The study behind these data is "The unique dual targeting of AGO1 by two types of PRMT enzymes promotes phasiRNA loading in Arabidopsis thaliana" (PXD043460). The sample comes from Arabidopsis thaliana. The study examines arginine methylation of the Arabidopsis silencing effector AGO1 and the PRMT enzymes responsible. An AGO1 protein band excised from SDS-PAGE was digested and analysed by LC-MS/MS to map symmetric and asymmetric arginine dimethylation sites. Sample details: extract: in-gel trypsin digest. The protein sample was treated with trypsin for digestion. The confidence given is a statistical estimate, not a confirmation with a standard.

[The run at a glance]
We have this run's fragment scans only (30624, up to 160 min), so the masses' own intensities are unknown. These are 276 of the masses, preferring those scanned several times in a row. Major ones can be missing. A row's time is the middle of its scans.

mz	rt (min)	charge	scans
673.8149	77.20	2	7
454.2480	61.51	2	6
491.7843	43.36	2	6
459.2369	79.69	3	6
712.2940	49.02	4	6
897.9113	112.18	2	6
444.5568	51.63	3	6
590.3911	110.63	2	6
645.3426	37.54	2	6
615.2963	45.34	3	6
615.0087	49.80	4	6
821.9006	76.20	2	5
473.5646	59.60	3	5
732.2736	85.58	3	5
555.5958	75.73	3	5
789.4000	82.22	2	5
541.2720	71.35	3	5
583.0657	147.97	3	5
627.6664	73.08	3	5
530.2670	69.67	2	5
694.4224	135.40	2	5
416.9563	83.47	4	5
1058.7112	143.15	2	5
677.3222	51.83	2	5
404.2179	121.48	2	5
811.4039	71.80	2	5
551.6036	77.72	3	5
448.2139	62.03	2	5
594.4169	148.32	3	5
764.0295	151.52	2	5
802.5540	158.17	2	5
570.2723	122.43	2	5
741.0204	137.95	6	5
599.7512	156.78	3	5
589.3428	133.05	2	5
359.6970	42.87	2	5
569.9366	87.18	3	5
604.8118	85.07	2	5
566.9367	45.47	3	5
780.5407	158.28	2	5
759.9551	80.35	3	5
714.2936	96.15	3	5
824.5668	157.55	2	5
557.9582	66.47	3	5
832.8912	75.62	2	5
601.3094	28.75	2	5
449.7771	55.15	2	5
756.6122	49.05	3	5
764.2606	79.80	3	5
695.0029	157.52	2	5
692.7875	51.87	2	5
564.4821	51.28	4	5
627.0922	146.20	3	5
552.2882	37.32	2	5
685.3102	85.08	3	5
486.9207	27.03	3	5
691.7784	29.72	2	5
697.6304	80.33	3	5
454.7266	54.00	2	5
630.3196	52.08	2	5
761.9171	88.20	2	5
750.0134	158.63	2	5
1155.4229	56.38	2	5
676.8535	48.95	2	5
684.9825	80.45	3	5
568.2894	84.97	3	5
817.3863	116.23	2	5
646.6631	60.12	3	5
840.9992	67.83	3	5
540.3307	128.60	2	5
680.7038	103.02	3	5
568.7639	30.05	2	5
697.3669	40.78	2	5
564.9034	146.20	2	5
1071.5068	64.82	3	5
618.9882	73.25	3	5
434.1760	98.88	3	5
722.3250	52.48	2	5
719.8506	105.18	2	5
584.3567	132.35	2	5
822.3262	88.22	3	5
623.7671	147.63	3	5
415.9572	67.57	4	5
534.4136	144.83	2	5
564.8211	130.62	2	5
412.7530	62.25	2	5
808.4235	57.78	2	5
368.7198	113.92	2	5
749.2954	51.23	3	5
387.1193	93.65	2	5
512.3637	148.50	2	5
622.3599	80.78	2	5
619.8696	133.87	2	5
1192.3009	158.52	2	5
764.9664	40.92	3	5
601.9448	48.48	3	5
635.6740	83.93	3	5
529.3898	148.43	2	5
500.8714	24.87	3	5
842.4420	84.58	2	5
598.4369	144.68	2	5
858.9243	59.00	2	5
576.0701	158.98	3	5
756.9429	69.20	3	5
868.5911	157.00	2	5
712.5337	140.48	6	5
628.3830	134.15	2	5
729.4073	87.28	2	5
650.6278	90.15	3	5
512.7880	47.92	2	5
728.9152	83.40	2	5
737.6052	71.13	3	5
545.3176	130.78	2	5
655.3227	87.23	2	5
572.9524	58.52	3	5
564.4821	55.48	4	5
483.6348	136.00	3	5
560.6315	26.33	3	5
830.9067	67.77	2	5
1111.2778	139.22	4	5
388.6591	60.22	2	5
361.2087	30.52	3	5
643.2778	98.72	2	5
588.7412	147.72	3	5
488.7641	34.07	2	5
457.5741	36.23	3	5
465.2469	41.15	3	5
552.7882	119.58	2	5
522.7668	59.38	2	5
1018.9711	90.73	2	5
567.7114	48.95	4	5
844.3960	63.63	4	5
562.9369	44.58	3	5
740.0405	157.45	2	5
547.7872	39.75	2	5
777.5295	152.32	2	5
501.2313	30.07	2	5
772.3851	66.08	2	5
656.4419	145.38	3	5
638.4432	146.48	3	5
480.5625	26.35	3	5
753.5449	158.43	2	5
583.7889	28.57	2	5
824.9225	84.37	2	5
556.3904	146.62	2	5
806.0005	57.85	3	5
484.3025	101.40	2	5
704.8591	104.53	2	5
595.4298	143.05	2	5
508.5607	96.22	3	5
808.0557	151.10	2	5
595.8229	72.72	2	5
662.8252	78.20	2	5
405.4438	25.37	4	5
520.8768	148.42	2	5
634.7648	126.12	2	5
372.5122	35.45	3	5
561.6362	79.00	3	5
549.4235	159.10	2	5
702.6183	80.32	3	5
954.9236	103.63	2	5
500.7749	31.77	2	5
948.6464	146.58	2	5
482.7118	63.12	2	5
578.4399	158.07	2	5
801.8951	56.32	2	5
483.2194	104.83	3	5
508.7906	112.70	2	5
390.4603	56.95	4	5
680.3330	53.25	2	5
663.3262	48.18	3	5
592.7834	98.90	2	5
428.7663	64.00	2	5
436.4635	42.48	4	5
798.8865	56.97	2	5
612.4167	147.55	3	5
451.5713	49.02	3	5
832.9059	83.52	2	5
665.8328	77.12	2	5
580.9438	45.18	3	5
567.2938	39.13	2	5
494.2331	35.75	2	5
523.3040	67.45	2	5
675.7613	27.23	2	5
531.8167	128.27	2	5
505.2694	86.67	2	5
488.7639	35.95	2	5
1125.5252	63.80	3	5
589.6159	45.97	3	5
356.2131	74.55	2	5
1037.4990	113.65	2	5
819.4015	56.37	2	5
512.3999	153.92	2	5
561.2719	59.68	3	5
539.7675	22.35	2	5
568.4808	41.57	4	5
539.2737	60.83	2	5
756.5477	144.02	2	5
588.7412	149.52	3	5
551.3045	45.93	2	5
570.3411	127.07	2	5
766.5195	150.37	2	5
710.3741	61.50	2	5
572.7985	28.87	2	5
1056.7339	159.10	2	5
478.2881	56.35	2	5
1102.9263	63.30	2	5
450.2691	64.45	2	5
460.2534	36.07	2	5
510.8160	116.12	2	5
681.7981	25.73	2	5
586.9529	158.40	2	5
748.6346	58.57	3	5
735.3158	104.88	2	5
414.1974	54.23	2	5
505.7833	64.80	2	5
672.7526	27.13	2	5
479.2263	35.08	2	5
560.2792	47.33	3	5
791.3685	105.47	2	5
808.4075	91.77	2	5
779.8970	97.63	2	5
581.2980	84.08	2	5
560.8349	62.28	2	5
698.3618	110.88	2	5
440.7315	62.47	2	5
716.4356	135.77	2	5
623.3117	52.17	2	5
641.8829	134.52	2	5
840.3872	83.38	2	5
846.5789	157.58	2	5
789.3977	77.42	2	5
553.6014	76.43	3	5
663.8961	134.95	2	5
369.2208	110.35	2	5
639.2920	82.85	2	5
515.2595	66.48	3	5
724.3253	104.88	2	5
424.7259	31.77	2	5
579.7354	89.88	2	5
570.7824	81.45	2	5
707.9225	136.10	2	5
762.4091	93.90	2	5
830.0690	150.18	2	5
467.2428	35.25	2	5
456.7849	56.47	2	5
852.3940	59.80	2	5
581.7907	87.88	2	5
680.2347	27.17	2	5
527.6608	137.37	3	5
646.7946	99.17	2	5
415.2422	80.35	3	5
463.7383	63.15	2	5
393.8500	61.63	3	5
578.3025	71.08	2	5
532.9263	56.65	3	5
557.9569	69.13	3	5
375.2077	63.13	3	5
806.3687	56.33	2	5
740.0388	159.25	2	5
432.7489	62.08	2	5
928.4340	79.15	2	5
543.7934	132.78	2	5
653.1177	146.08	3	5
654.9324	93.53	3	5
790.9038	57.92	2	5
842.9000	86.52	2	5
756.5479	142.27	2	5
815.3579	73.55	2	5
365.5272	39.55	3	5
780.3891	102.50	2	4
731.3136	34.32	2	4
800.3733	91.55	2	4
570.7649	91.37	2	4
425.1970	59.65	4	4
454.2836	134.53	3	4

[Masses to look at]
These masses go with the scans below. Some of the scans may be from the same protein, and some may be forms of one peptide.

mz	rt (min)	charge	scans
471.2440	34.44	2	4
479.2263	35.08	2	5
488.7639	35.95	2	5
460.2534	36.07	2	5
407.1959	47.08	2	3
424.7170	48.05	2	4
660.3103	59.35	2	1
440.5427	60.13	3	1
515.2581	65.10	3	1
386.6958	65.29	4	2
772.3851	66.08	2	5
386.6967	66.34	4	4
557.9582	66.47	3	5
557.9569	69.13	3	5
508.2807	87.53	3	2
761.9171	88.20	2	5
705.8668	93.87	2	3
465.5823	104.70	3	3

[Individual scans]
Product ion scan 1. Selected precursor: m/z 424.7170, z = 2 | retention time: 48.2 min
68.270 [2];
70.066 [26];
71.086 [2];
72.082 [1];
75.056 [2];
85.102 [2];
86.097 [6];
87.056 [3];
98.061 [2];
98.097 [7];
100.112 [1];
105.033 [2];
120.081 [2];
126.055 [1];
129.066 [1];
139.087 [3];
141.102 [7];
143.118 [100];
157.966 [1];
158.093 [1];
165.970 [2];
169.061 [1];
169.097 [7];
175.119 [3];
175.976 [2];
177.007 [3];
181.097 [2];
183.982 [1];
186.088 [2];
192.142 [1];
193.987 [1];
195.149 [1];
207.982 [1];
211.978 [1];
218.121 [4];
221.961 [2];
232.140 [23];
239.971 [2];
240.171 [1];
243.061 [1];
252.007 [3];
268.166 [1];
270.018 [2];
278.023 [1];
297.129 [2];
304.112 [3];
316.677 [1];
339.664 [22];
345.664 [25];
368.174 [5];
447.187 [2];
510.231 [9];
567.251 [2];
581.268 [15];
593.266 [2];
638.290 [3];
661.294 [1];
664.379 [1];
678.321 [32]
Fragment ions: nothing assigned
Putative peptide: none found

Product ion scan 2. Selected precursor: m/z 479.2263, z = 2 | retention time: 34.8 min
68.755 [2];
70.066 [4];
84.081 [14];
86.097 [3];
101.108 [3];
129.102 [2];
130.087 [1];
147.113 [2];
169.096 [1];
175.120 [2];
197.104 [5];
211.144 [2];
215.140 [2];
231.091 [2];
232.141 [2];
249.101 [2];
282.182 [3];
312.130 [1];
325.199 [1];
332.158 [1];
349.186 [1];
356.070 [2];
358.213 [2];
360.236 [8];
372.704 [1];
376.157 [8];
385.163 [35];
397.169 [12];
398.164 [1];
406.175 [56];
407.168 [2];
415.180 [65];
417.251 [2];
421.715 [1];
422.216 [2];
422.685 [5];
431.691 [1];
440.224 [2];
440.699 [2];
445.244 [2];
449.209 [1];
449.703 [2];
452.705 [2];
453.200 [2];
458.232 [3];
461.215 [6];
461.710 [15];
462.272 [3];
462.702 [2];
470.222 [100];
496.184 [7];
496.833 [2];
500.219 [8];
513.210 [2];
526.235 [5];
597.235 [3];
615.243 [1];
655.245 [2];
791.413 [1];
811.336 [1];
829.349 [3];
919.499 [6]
Fragment ions: 147.11 is y1 | 360.24 is y3 | 513.21 is y4 | 422.69 is y7^2+ | 211.14 is b2 | 282.18 is b3 | 445.24 is b4 | 655.25 is b6 | 811.34 is b7 | 406.18 is b7^2+ | 129.10 is y1-18 | 130.09 is y1-17 | 496.18 is y4-17 | 397.17 is b7-18^2+ | 417.25 is a4 | 470.22 is parent-18^2+ | 169.10 is internal PA | 70.07 is P immonium | 84.08 is K-17 immonium | 86.10 is L/I immonium | 101.11 is K immonium
Putative peptide: LPAYDGRK + a calcium ion in place of two protons (+37.947 Da) (site open)
How sure: probable
From: Protein argonaute 1 (AGO1, O04379) (or a close relative)

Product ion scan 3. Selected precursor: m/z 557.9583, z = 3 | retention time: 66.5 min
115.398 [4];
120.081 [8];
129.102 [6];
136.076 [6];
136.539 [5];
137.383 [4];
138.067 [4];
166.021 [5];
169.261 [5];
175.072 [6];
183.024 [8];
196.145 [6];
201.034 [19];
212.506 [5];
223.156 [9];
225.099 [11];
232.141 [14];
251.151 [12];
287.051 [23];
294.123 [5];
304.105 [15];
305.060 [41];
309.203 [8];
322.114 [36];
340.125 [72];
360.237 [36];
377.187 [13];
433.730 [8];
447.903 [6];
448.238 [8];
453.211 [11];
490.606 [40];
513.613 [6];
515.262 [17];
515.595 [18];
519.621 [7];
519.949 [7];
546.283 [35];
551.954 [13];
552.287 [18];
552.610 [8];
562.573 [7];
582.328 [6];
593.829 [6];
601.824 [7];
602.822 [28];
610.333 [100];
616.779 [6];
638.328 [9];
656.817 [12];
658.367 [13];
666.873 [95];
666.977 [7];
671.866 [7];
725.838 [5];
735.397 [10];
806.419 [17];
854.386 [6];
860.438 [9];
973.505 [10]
Fragment ions: 360.24 is y3 | 638.33 is y5 | 806.42 is y7 | 610.33 is y11^2+ | 666.87 is y12^2+ | 735.40 is y13^2+ | 490.61 is y13^3+ | 340.13 is b3 | 453.21 is b4 | 377.19 is b7^2+ | 433.73 is b8^2+ | 656.82 is b12^2+ | 129.10 is y1-18 | 601.82 is y11-17^2+ | 658.37 is y12-17^2+ | 322.11 is b3-18 | 175.07 is a2 | 551.95 is parent-18^3+ | 552.29 is parent-17^3+ | 223.16 is internal HL-28 | 225.10 is internal SH | 251.15 is internal HL | 136.08 is Y immonium
Putative peptide: DSHLGSRLPAYDGRK
How sure: confident
From: Protein argonaute 1 (AGO1, O04379)

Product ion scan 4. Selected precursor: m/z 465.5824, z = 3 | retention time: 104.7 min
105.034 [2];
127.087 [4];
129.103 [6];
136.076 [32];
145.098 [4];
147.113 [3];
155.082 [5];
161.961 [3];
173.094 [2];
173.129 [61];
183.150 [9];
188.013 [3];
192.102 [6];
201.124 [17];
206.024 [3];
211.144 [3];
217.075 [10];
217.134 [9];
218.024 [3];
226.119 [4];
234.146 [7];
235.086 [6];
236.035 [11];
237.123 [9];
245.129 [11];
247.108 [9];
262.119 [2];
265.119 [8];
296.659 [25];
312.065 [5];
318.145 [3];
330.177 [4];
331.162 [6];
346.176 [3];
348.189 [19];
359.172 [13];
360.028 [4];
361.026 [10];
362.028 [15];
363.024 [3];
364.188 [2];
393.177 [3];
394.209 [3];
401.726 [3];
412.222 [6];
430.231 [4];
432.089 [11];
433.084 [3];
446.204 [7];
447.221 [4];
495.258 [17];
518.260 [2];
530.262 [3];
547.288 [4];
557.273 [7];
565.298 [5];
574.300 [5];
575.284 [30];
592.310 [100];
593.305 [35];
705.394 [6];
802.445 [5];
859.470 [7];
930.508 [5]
Fragment ions: 147.11 is y1 | 234.15 is y2 | 348.19 is y3 | 495.26 is y4 | 592.31 is y5 | 296.66 is y5^2+ | 705.39 is y6 | 802.45 is y7 | 401.73 is y7^2+ | 859.47 is y8 | 930.51 is y9 | 201.12 is b2 | 364.19 is b3 | 129.10 is y1-18 | 330.18 is y3-18 | 331.16 is y3-17 | 574.30 is y5-18 | 346.18 is b3-18 | 447.22 is b4-18 | 518.26 is b5-18 | 575.28 is b6-18 | 173.13 is a2 | 127.09 is internal GP-28 | 145.10 is internal TA-28 | 155.08 is internal GP | 173.09 is internal TA | 183.15 is internal PL-28 | 211.14 is internal PL | 217.13 is internal PF-28 | 226.12 is internal AGP | 237.12 is internal YT-28 | 245.13 is internal PF | 247.11 is internal YT-18 | 262.12 is internal FN | 265.12 is internal YT | 359.17 is internal PFN | 393.18 is internal YTAG | 446.20 is internal PFNS | 136.08 is Y immonium
Putative peptide: SLYTAGPLPFNSK
How sure: confident
From: Protein argonaute 1 (AGO1, O04379)

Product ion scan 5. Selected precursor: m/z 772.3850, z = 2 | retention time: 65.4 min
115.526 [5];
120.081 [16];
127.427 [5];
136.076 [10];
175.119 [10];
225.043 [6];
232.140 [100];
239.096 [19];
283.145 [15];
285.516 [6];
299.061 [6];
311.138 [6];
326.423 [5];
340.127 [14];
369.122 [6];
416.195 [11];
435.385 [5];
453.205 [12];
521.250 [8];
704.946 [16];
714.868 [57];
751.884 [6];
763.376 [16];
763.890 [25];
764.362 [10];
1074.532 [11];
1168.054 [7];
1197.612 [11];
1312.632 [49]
Relative to scan 3, the neutral mass is about 128.10 Da lighter. Recurring here: that scan's b3 and b4. Moved by the same mass: that scan's y3 to 232.14 (y2 here).
Fragment ions: 175.12 is y1 | 232.14 is y2 | 714.87 is y13^2+ | 340.13 is b3 | 453.21 is b4 | 1197.61 is b11 | 1312.63 is b12 | 1074.53 is y10-17 | 763.38 is parent-18^2+ | 136.08 is Y immonium
Putative peptide: DSHLGSRLPAYDGR
How sure: probable
From: Protein argonaute 1 (AGO1, O04379)

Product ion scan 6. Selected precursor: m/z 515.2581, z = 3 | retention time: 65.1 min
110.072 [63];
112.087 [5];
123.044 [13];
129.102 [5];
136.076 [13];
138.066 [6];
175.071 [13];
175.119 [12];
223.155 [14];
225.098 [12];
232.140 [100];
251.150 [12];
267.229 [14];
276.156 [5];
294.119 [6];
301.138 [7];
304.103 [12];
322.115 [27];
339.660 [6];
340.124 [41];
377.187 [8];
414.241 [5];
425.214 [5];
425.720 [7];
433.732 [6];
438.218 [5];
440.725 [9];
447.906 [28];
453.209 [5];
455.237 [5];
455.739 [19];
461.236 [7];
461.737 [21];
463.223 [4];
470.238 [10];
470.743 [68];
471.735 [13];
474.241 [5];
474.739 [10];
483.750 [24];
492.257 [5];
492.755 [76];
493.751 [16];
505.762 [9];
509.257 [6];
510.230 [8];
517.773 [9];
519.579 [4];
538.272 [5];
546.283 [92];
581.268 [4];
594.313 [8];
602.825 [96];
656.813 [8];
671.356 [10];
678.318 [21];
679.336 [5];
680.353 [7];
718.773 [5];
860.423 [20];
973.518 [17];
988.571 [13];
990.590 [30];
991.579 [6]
The same neutral mass as scan 5, in a different charge state and at about the same time. The peaks in common include scan 5's b3, b4, y1 and y2.
Fragment ions: 175.12 is y1 | 232.14 is y2 | 581.27 is y5 | 678.32 is y6 | 339.66 is y6^2+ | 546.28 is y10^2+ | 602.83 is y11^2+ | 671.36 is y12^2+ | 447.91 is y12^3+ | 340.12 is b3 | 453.21 is b4 | 510.23 is b5 | 377.19 is b7^2+ | 433.73 is b8^2+ | 517.77 is b10^2+ | 656.81 is b12^2+ | 594.31 is y11-17^2+ | 322.12 is b3-18 | 425.21 is b8-17^2+ | 175.07 is a2 | 509.26 is parent-18^3+ | 223.16 is internal HL-28 | 225.10 is internal SH | 251.15 is internal HL | 110.07 is H immonium | 112.09 is R-17 immonium | 136.08 is Y immonium
Putative peptide: DSHLGSRLPAYDGR
How sure: confident
From: Protein argonaute 1 (AGO1, O04379)

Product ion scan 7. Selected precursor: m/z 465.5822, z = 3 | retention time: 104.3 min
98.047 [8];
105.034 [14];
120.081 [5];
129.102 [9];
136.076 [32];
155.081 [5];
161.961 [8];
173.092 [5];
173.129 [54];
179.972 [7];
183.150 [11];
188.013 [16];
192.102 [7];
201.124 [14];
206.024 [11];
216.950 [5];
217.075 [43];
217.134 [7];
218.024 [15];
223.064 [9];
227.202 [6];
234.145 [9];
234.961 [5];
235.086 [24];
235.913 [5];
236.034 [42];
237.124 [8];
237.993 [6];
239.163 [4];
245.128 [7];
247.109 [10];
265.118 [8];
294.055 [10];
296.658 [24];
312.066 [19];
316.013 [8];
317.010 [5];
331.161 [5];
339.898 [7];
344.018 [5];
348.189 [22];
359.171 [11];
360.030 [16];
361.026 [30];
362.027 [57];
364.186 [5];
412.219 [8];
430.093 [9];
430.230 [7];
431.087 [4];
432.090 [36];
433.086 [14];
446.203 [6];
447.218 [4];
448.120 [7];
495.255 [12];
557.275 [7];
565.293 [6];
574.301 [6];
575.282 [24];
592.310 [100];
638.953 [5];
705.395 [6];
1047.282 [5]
The same precursor as scan 4 and at about the same time. Shared peaks include scan 4's b2, b3, y2, y3, y4, y5, y5^2+ and y6.
Fragment ions: 234.15 is y2 | 348.19 is y3 | 495.26 is y4 | 592.31 is y5 | 296.66 is y5^2+ | 705.40 is y6 | 201.12 is b2 | 364.19 is b3 | 129.10 is y1-18 | 331.16 is y3-17 | 574.30 is y5-18 | 447.22 is b4-18 | 575.28 is b6-18 | 173.13 is a2 | 359.17 is internal PFN | 446.20 is internal PFNS | 120.08 is F immonium | 136.08 is Y immonium
Putative peptide: SLYTAGPLPFNSK
How sure: confident
From: Protein argonaute 1 (AGO1, O04379)

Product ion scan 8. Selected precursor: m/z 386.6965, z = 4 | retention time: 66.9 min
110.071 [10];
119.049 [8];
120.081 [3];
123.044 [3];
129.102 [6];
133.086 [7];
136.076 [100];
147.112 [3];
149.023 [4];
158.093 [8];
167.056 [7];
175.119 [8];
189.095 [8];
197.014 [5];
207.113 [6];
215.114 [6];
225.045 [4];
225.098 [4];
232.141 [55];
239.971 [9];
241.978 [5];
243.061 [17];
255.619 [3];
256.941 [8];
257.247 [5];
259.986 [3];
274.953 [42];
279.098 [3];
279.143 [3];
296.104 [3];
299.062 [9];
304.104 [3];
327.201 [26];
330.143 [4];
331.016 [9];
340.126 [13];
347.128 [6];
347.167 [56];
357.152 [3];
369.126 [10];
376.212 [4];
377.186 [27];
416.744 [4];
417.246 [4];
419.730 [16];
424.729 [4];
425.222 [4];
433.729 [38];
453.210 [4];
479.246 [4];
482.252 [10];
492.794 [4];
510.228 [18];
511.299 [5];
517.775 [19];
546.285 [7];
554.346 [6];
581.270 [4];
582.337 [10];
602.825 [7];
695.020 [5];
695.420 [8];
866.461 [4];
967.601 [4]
Same neutral mass as scan 5, in a different charge state. Shared peaks include scan 5's b3, b4, y1 and y2.
Fragment ions: 175.12 is y1 | 232.14 is y2 | 347.17 is y3 | 581.27 is y5 | 546.29 is y10^2+ | 602.83 is y11^2+ | 340.13 is b3 | 453.21 is b4 | 510.23 is b5 | 255.62 is b5^2+ | 377.19 is b7^2+ | 433.73 is b8^2+ | 482.25 is b9^2+ | 517.78 is b10^2+ | 158.09 is y1-17 | 215.11 is y2-17 | 330.14 is y3-17 | 225.10 is internal SH | 279.10 is internal YD | 110.07 is H immonium | 136.08 is Y immonium
Putative peptide: DSHLGSRLPAYDGR
How sure: confident
From: Protein argonaute 1 (AGO1, O04379)

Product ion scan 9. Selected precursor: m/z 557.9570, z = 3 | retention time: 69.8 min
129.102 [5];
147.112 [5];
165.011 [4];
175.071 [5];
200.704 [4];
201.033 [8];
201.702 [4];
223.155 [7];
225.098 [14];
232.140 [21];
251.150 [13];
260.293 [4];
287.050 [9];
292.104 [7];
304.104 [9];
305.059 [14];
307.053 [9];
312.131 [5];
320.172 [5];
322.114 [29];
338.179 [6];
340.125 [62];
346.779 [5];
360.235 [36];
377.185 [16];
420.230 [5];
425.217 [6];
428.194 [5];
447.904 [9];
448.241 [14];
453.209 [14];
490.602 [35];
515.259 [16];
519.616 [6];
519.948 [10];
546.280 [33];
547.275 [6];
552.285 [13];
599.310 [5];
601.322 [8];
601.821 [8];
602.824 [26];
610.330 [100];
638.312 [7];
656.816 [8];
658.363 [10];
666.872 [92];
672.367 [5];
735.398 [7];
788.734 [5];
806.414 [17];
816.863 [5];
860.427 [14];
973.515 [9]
The same precursor as scan 3, but 3 min later. The peaks in common include scan 3's b7^2+, b12^2+, y3, y7, y11^2+, y12^2+, y13^2+ and y13^3+.
Fragment ions: 147.11 is y1 | 360.24 is y3 | 806.41 is y7 | 610.33 is y11^2+ | 666.87 is y12^2+ | 735.40 is y13^2+ | 490.60 is y13^3+ | 519.62 is y14^3+ | 340.13 is b3 | 453.21 is b4 | 377.19 is b7^2+ | 599.31 is b11^2+ | 656.82 is b12^2+ | 129.10 is y1-18 | 601.32 is y11-18^2+ | 601.82 is y11-17^2+ | 658.36 is y12-17^2+ | 322.11 is b3-18 | 425.22 is b8-17^2+ | 175.07 is a2 | 312.13 is a3 | 552.29 is parent-17^3+ | 223.16 is internal HL-28 | 225.10 is internal SH | 251.15 is internal HL | 320.17 is internal SHL-18 | 338.18 is internal SHL | 519.95 is y14^3+ isotope
Putative peptide: DSHLGSRLPAYDGRK
How sure: confident
From: Protein argonaute 1 (AGO1, O04379)

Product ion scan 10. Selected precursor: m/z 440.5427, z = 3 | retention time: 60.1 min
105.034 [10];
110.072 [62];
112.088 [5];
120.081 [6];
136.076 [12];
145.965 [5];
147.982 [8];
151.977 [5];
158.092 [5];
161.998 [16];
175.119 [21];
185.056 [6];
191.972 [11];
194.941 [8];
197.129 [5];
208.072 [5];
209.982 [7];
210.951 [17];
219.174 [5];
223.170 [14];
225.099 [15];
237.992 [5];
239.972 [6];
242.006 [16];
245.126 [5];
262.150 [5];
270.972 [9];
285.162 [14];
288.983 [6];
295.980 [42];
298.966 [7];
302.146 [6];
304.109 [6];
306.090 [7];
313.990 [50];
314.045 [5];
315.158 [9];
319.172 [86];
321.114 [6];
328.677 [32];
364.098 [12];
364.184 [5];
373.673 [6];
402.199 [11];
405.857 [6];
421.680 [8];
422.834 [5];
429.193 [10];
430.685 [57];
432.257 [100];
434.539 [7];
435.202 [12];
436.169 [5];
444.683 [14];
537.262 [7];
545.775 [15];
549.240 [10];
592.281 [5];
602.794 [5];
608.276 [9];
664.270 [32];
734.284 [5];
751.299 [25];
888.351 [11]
Fragment ions: 175.12 is y1 | 262.15 is y2 | 319.17 is y3 | 432.26 is y4 | 285.16 is y5^2+ | 328.68 is y6^2+ | 545.78 is y9^2+ | 364.18 is y9^3+ | 602.79 is y10^2+ | 402.20 is y10^3+ | 549.24 is b4 | 664.27 is b5 | 751.30 is b6 | 888.35 is b7 | 444.68 is b7^2+ | 158.09 is y1-17 | 245.13 is y2-17 | 302.15 is y3-17 | 537.26 is y9-17^2+ | 436.17 is b7-17^2+ | 434.54 is parent-18^3+ | 225.10 is internal SH | 110.07 is H immonium | 112.09 is R-17 immonium | 136.08 is Y immonium
Putative peptide: DNYRDSHLGSR
How sure: confident
From: Protein argonaute 1 (AGO1, O04379)

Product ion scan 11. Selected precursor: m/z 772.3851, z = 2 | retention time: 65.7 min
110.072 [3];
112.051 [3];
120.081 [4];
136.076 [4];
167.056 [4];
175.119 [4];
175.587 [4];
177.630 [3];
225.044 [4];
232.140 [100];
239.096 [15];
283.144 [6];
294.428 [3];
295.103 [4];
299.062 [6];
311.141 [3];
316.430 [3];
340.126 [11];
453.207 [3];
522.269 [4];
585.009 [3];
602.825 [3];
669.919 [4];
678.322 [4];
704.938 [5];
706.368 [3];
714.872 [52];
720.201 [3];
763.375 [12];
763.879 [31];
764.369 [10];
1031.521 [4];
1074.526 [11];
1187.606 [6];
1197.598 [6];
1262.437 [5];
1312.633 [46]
The same precursor as scan 5 and at about the same time. Shared peaks include that scan's b3, b4, b11, b12, y1, y2 and y13^2+.
Fragment ions: 175.12 is y1 | 232.14 is y2 | 678.32 is y6 | 602.83 is y11^2+ | 714.87 is y13^2+ | 340.13 is b3 | 453.21 is b4 | 1197.60 is b11 | 1312.63 is b12 | 1074.53 is y10-17 | 1187.61 is y11-17 | 763.38 is parent-18^2+ | 763.88 is parent-17^2+ | 110.07 is H immonium | 136.08 is Y immonium
Putative peptide: DSHLGSRLPAYDGR
How sure: confident
From: Protein argonaute 1 (AGO1, O04379)

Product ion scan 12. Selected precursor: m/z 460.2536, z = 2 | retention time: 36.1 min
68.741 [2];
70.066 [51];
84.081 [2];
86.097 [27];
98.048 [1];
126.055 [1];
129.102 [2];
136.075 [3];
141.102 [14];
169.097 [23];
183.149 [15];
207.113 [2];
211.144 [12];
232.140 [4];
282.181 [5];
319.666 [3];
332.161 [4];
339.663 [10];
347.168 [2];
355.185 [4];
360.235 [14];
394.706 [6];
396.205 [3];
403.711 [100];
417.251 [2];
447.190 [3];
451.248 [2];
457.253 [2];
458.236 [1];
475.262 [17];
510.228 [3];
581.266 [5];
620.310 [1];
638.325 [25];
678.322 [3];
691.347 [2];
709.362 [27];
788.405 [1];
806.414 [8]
Against scan 2, this peptide measures about 37.95 Da lighter. The peaks in common include scan 2's b2, b3 and y3. Shifted by that mass, divided by the ion's charge: scan 2's y4 to 475.26, y7^2+ to 403.71.
Fragment ions: 360.24 is y3 | 475.26 is y4 | 638.33 is y5 | 319.67 is y5^2+ | 709.36 is y6 | 355.19 is y6^2+ | 806.41 is y7 | 403.71 is y7^2+ | 211.14 is b2 | 282.18 is b3 | 129.10 is y1-18 | 457.25 is y4-18 | 458.24 is y4-17 | 620.31 is y5-18 | 691.35 is y6-18 | 788.41 is y7-18 | 394.71 is y7-18^2+ | 183.15 is a2 | 451.25 is parent-18^2+ | 141.10 is internal PA-28 | 169.10 is internal PA | 332.16 is internal PAY | 447.19 is internal PAYD | 70.07 is P immonium | 84.08 is K-17 immonium | 86.10 is L/I immonium | 136.08 is Y immonium
Putative peptide: LPAYDGRK
How sure: confident
From: Protein argonaute 1 (AGO1, O04379) (or a close relative)

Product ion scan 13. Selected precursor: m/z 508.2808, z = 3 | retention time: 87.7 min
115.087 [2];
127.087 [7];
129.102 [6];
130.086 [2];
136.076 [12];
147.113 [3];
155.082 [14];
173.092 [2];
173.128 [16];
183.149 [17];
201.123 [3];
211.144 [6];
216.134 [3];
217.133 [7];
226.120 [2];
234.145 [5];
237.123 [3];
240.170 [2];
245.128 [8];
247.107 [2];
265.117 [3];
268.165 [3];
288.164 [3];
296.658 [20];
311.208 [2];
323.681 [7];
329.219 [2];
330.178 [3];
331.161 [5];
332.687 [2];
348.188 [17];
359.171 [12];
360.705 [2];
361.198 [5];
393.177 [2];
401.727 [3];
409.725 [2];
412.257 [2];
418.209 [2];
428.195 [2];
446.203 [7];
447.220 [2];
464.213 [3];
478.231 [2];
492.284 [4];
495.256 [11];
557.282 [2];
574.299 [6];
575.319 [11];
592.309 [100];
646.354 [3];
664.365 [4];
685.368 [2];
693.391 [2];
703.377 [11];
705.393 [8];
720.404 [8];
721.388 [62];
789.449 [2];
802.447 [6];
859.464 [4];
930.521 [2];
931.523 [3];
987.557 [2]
Compared with scan 4, the neutral mass is about 128.10 Da heavier. Recurring here: that scan's y3, y4, y5, y5^2+, y6, y7, y7^2+ and y8. Shifted by that mass: that scan's b2 to 329.22 (b3 here), b3 to 492.28 (b4 here).
Fragment ions: 147.11 is y1 | 234.15 is y2 | 348.19 is y3 | 495.26 is y4 | 592.31 is y5 | 296.66 is y5^2+ | 705.39 is y6 | 802.45 is y7 | 401.73 is y7^2+ | 859.46 is y8 | 216.13 is b2 | 329.22 is b3 | 492.28 is b4 | 664.37 is b6 | 332.69 is b6^2+ | 721.39 is b7 | 361.20 is b7^2+ | 409.73 is b8^2+ | 931.52 is b9 | 129.10 is y1-18 | 130.09 is y1-17 | 330.18 is y3-18 | 331.16 is y3-17 | 478.23 is y4-17 | 574.30 is y5-18 | 311.21 is b3-18 | 575.32 is b5-18 | 288.16 is b5-18^2+ | 646.35 is b6-18 | 323.68 is b6-18^2+ | 703.38 is b7-18 | 693.39 is a7 | 127.09 is internal GP-28 | 155.08 is internal GP | 173.09 is internal TA | 173.13 is internal SL-28 | 183.15 is internal PL-28 | 201.12 is internal SL | 211.14 is internal PL | 217.13 is internal PF-28 | 226.12 is internal AGP | 237.12 is internal YT-28 | 245.13 is internal PF | 247.11 is internal YT-18 | 265.12 is internal YT | 268.17 is internal GPL | 359.17 is internal PFN | 393.18 is internal YTAG | 446.20 is internal PFNS | 136.08 is Y immonium
Putative peptide: KSLYTAGPLPFNSK
How sure: confident
From: Protein argonaute 1 (AGO1, O04379)

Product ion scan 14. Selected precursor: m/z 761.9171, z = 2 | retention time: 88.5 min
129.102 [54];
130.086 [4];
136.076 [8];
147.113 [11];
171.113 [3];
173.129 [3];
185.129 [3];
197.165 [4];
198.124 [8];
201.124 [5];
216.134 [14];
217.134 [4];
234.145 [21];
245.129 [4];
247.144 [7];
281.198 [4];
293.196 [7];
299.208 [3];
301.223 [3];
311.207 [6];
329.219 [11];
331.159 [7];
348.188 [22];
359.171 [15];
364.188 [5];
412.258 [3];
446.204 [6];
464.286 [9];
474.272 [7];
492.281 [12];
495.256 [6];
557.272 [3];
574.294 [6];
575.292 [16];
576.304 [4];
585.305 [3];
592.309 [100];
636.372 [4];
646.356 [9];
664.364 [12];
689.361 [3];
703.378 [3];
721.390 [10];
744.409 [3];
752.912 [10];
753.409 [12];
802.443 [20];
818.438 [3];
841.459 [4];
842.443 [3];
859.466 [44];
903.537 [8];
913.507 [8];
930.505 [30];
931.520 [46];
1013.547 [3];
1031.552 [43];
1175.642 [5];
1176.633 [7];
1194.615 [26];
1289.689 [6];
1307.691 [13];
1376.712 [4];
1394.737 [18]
Same neutral mass as scan 13, at another charge. The peaks in common include that scan's b9, y1, y2, y3, y4, y5, y7 and y8.
Fragment ions: 147.11 is y1 | 234.15 is y2 | 348.19 is y3 | 495.26 is y4 | 592.31 is y5 | 802.44 is y7 | 859.47 is y8 | 930.51 is y9 | 1031.55 is y10 | 1194.62 is y11 | 1307.69 is y12 | 1394.74 is y13 | 216.13 is b2 | 329.22 is b3 | 492.28 is b4 | 664.36 is b6 | 721.39 is b7 | 818.44 is b8 | 931.52 is b9 | 1175.64 is b11 | 1289.69 is b12 | 1376.71 is b13 | 129.10 is y1-18 | 130.09 is y1-17 | 331.16 is y3-17 | 574.29 is y5-18 | 841.46 is y8-18 | 842.44 is y8-17 | 1013.55 is y10-18 | 689.36 is y13-17^2+ | 198.12 is b2-18 | 311.21 is b3-18 | 474.27 is b4-18 | 576.30 is b5-17 | 646.36 is b6-18 | 703.38 is b7-18 | 913.51 is b9-18 | 301.22 is a3 | 464.29 is a4 | 636.37 is a6 | 752.91 is parent-18^2+ | 753.41 is parent-17^2+ | 173.13 is internal SL-28 | 201.12 is internal SL | 217.13 is internal PF-28 | 245.13 is internal PF | 359.17 is internal PFN | 364.19 is internal SLY | 446.20 is internal PFNS | 136.08 is Y immonium
Putative peptide: KSLYTAGPLPFNSK
How sure: confident
From: Protein argonaute 1 (AGO1, O04379)

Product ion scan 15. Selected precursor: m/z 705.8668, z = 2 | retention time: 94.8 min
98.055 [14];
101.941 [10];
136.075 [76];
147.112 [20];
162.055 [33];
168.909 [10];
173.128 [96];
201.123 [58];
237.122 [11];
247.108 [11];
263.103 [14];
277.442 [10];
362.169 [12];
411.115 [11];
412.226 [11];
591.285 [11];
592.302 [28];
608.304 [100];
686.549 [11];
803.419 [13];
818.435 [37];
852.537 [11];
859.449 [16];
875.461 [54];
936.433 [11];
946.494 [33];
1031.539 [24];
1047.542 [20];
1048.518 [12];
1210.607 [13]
Relative to scan 4, the neutral mass is about 15.99 Da heavier. Recurring here: scan 4's b2 and y1. Moved by the same mass: scan 4's y5 to 608.30, y7 to 818.44, y8 to 875.46, y9 to 946.49.
Fragment ions: 147.11 is y1 | 608.30 is y5 | 818.44 is y7 | 875.46 is y8 | 946.49 is y9 | 1047.54 is y10 | 1210.61 is y11 | 201.12 is b2 | 803.42 is b8 | 173.13 is a2 | 136.08 is Y immonium
Putative peptide: SLYTAGPLP[+15.9949]FNSK
How sure: possible
Close rivals: SLYTAGP[+15.9949]LPFNSK [unlikely]
From: Protein argonaute 1 (AGO1, O04379), if the peptide is right

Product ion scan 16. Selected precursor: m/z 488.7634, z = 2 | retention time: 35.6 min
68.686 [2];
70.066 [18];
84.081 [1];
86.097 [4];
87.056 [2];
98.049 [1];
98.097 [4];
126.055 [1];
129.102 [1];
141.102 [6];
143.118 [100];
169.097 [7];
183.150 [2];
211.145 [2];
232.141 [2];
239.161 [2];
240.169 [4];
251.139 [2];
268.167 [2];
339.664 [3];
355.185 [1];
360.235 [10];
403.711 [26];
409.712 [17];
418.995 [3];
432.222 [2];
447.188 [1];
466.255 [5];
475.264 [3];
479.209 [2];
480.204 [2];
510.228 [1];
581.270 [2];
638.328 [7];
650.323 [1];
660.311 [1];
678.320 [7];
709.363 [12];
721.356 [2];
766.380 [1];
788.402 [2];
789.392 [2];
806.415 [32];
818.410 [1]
Fragment ions: nothing assigned
Putative peptide: unknown

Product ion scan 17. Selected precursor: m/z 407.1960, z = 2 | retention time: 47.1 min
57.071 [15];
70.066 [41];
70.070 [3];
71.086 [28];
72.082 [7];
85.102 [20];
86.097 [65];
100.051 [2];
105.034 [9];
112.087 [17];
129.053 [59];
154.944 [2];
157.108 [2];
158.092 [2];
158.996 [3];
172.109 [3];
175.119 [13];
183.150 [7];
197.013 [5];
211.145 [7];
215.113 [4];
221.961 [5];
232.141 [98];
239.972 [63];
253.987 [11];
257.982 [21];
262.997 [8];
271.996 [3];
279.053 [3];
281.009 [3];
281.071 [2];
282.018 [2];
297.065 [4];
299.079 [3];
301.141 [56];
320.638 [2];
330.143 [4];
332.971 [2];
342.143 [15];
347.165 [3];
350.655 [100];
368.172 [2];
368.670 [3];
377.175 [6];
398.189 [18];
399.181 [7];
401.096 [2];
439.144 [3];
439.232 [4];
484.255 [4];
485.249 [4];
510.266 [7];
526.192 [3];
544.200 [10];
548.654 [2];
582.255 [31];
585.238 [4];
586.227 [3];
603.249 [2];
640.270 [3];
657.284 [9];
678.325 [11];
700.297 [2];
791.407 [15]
Against scan 12, this peptide measures about 106.12 Da lighter. The peaks in common include scan 12's b2. Shifted by that mass, divided by the ion's charge: that scan's y6 to 603.25 (y5 here), y7 to 700.30 (y6 here), y7^2+ to 350.66 (y6^2+ here).
Fragment ions: 175.12 is y1 | 232.14 is y2 | 603.25 is y5 | 700.30 is y6 | 350.66 is y6^2+ | 211.15 is b2 | 582.26 is b5 | 157.11 is y1-18 | 158.09 is y1-17 | 215.11 is y2-17 | 585.24 is y5-18 | 586.23 is y5-17 | 342.14 is y6-17^2+ | 183.15 is a2 | 398.19 is parent-18^2+ | 526.19 is internal PAYD[+21.9819]G | 70.07 is P immonium | 86.10 is L/I immonium | 112.09 is R-17 immonium
Putative peptide: LPAYDGR plus a sodium ion in place of a proton (+21.982 Da), site not determined
How sure: probable
From: Protein argonaute 1 (AGO1, O04379) (or a close relative)

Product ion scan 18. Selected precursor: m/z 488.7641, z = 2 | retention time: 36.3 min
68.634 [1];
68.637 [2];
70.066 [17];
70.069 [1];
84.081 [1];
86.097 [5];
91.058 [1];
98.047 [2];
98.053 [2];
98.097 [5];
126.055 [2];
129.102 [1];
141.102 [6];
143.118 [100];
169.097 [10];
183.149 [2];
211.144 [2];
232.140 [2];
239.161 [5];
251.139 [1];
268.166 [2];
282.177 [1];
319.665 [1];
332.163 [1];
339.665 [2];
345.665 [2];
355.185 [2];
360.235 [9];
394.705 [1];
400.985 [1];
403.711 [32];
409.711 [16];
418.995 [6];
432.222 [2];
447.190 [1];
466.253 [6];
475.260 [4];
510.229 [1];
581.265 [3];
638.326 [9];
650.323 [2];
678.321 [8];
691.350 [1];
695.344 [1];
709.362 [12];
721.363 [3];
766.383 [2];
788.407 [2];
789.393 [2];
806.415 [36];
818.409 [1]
Fragment ions: nothing assigned
Putative peptide: unknown

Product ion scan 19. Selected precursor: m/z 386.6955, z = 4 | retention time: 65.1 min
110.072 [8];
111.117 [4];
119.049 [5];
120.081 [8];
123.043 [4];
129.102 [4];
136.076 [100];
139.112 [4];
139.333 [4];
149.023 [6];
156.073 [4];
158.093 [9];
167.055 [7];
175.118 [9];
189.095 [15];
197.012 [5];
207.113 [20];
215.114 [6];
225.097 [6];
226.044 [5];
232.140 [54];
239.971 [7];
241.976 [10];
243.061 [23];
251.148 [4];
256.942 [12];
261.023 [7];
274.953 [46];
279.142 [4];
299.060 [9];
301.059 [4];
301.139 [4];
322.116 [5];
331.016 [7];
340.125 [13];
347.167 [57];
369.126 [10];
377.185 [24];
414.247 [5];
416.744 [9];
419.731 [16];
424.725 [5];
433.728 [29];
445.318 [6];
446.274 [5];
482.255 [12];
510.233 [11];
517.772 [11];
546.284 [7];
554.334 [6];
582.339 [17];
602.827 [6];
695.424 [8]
Same neutral mass as scan 6, at another charge and at about the same time. Recurring here: that scan's b5, b7^2+, b8^2+, b10^2+, y1, y2, y10^2+ and y11^2+.
Fragment ions: 175.12 is y1 | 232.14 is y2 | 347.17 is y3 | 546.28 is y10^2+ | 602.83 is y11^2+ | 340.13 is b3 | 510.23 is b5 | 377.19 is b7^2+ | 433.73 is b8^2+ | 482.26 is b9^2+ | 517.77 is b10^2+ | 158.09 is y1-17 | 215.11 is y2-17 | 322.12 is b3-18 | 424.73 is b8-18^2+ | 225.10 is internal SH | 251.15 is internal HL | 414.25 is internal LGSR | 110.07 is H immonium | 136.08 is Y immonium
Putative peptide: DSHLGSRLPAYDGR
How sure: confident
From: Protein argonaute 1 (AGO1, O04379)

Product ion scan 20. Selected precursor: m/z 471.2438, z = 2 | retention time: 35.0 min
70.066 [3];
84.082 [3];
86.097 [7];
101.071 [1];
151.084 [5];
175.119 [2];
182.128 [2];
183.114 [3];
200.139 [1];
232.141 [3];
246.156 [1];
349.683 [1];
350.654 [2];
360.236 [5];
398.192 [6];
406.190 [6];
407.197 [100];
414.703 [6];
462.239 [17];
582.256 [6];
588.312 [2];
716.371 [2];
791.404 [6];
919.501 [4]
Fragment ions: nothing assigned
Putative peptide: none found

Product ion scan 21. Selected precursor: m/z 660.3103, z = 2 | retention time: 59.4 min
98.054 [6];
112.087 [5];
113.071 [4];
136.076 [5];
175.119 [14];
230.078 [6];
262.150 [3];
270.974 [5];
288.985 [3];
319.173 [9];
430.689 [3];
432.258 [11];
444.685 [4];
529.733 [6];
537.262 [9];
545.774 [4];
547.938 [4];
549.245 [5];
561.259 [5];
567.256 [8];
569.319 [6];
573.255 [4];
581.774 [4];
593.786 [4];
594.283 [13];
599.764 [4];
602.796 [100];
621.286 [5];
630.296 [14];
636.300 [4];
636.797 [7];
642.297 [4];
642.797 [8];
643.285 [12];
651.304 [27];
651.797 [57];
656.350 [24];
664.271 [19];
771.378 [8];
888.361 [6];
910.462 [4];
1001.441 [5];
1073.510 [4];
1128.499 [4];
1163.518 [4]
Same neutral mass as scan 10, at another charge. Shared peaks include that scan's b7, b7^2+, y1, y2, y3, y4, y9^2+ and y10^2+.
Fragment ions: 175.12 is y1 | 262.15 is y2 | 319.17 is y3 | 432.26 is y4 | 569.32 is y5 | 656.35 is y6 | 771.38 is y7 | 545.77 is y9^2+ | 602.80 is y10^2+ | 230.08 is b2 | 549.25 is b4 | 664.27 is b5 | 888.36 is b7 | 444.69 is b7^2+ | 1001.44 is b8 | 529.73 is b9^2+ | 573.26 is b10^2+ | 1073.51 is y9-17 | 537.26 is y9-17^2+ | 593.79 is y10-18^2+ | 594.28 is y10-17^2+ | 651.30 is parent-18^2+ | 651.80 is parent-17^2+ | 112.09 is R-17 immonium | 136.08 is Y immonium
Putative peptide: DNYRDSHLGSR
How sure: confident
From: Protein argonaute 1 (AGO1, O04379)

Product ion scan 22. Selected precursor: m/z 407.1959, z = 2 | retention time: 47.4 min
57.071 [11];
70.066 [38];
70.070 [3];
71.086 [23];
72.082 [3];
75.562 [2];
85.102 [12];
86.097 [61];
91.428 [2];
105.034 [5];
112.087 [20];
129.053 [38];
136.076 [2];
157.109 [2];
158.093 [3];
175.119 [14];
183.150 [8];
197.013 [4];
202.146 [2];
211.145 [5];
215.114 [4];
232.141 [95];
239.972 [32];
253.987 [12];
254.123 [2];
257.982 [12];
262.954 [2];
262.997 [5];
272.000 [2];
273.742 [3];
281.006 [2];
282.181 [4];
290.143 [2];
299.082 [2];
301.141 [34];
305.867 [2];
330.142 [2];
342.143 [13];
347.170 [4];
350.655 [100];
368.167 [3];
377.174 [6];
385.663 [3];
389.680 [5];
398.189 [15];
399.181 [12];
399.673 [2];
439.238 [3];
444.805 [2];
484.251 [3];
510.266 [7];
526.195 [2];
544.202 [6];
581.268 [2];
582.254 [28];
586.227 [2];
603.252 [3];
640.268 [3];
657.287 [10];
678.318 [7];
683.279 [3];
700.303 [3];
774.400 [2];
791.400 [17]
The same precursor as scan 17 and at about the same time. The peaks in common include scan 17's b2, b5, y1, y2, y5, y6 and y6^2+.
Fragment ions: 175.12 is y1 | 232.14 is y2 | 603.25 is y5 | 700.30 is y6 | 350.66 is y6^2+ | 211.15 is b2 | 282.18 is b3 | 582.25 is b5 | 157.11 is y1-18 | 158.09 is y1-17 | 215.11 is y2-17 | 586.23 is y5-17 | 683.28 is y6-17 | 342.14 is y6-17^2+ | 183.15 is a2 | 398.19 is parent-18^2+ | 526.20 is internal PAYD[+21.9819]G | 70.07 is P immonium | 86.10 is L/I immonium | 112.09 is R-17 immonium | 136.08 is Y immonium
Putative peptide: LPAYDGR with a sodium ion in place of a proton (+21.982 Da); the site is not settled
How sure: probable
From: Protein argonaute 1 (AGO1, O04379) (or a close relative)

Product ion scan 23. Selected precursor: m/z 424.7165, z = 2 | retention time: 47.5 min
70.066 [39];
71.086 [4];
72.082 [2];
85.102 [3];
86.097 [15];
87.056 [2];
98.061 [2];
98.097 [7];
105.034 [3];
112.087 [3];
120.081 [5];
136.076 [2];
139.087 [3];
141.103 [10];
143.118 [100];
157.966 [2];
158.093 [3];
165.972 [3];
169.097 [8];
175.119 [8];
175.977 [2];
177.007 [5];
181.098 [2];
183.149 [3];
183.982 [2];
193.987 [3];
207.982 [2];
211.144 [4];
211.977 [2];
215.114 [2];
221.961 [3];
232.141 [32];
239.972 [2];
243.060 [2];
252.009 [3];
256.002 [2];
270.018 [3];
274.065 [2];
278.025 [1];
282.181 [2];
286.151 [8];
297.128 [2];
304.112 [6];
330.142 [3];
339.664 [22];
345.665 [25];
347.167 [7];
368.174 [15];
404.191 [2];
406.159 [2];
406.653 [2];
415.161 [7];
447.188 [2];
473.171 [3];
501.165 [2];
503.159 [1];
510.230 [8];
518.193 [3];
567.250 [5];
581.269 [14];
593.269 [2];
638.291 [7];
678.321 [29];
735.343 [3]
Fragment ions: 175.12 is y1 | 232.14 is y2 | 404.19 is y3 | 567.25 is y4 | 638.29 is y5 | 735.34 is y6 | 368.17 is y6^2+ | 211.14 is b2 | 282.18 is b3 | 158.09 is y1-17 | 215.11 is y2-17 | 183.15 is a2 | 70.07 is P immonium | 86.10 is L/I immonium | 112.09 is R-17 immonium | 136.08 is Y immonium
Putative peptide: LPAYD[+57.0215]GR
How sure: possible
From: Protein argonaute 1 (AGO1, O04379) (or a close relative), if the peptide is right

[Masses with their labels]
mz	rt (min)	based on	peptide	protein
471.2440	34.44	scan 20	no label	-
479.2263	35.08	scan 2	LPAYDGRK + a calcium ion in place of two protons (+37.947 Da) (site open)	AGO1 (or a close relative)
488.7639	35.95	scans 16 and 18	no label	-
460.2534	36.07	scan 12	LPAYDGRK	AGO1 (or a close relative)
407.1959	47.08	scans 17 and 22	LPAYDGR and a sodium ion in place of a proton (+21.982 Da), position not fixed by the fragments	AGO1 (or a close relative)
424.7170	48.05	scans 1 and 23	LPAYD[+57.0215]GR (only a guess)	AGO1 (or a close relative), if the peptide is right
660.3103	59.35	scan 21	DNYRDSHLGSR	AGO1
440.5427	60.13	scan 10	DNYRDSHLGSR	AGO1
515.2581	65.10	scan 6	DSHLGSRLPAYDGR	AGO1
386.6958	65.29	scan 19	DSHLGSRLPAYDGR	AGO1
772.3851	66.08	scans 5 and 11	DSHLGSRLPAYDGR	AGO1
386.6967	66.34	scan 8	DSHLGSRLPAYDGR	AGO1
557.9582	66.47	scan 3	DSHLGSRLPAYDGRK	AGO1
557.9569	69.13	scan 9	DSHLGSRLPAYDGRK	AGO1
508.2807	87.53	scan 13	KSLYTAGPLPFNSK	AGO1
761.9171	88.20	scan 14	KSLYTAGPLPFNSK	AGO1
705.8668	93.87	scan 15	SLYTAGPLP[+15.9949]FNSK (uncertain)	AGO1, if the peptide is right
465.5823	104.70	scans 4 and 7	SLYTAGPLPFNSK	AGO1

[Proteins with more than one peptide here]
- Scans 2, 3, 4, 5, 6, 7, 8, 9, 10, 11, 12, 13, 14, 17, 19, 21 and 22: 7 peptides of Protein argonaute 1 (AGO1, O04379). These scans cover residues 234-265 of its 1048 residues. 2 of the peptides could also come from a close relative. Scans 15 and 23 may belong here too.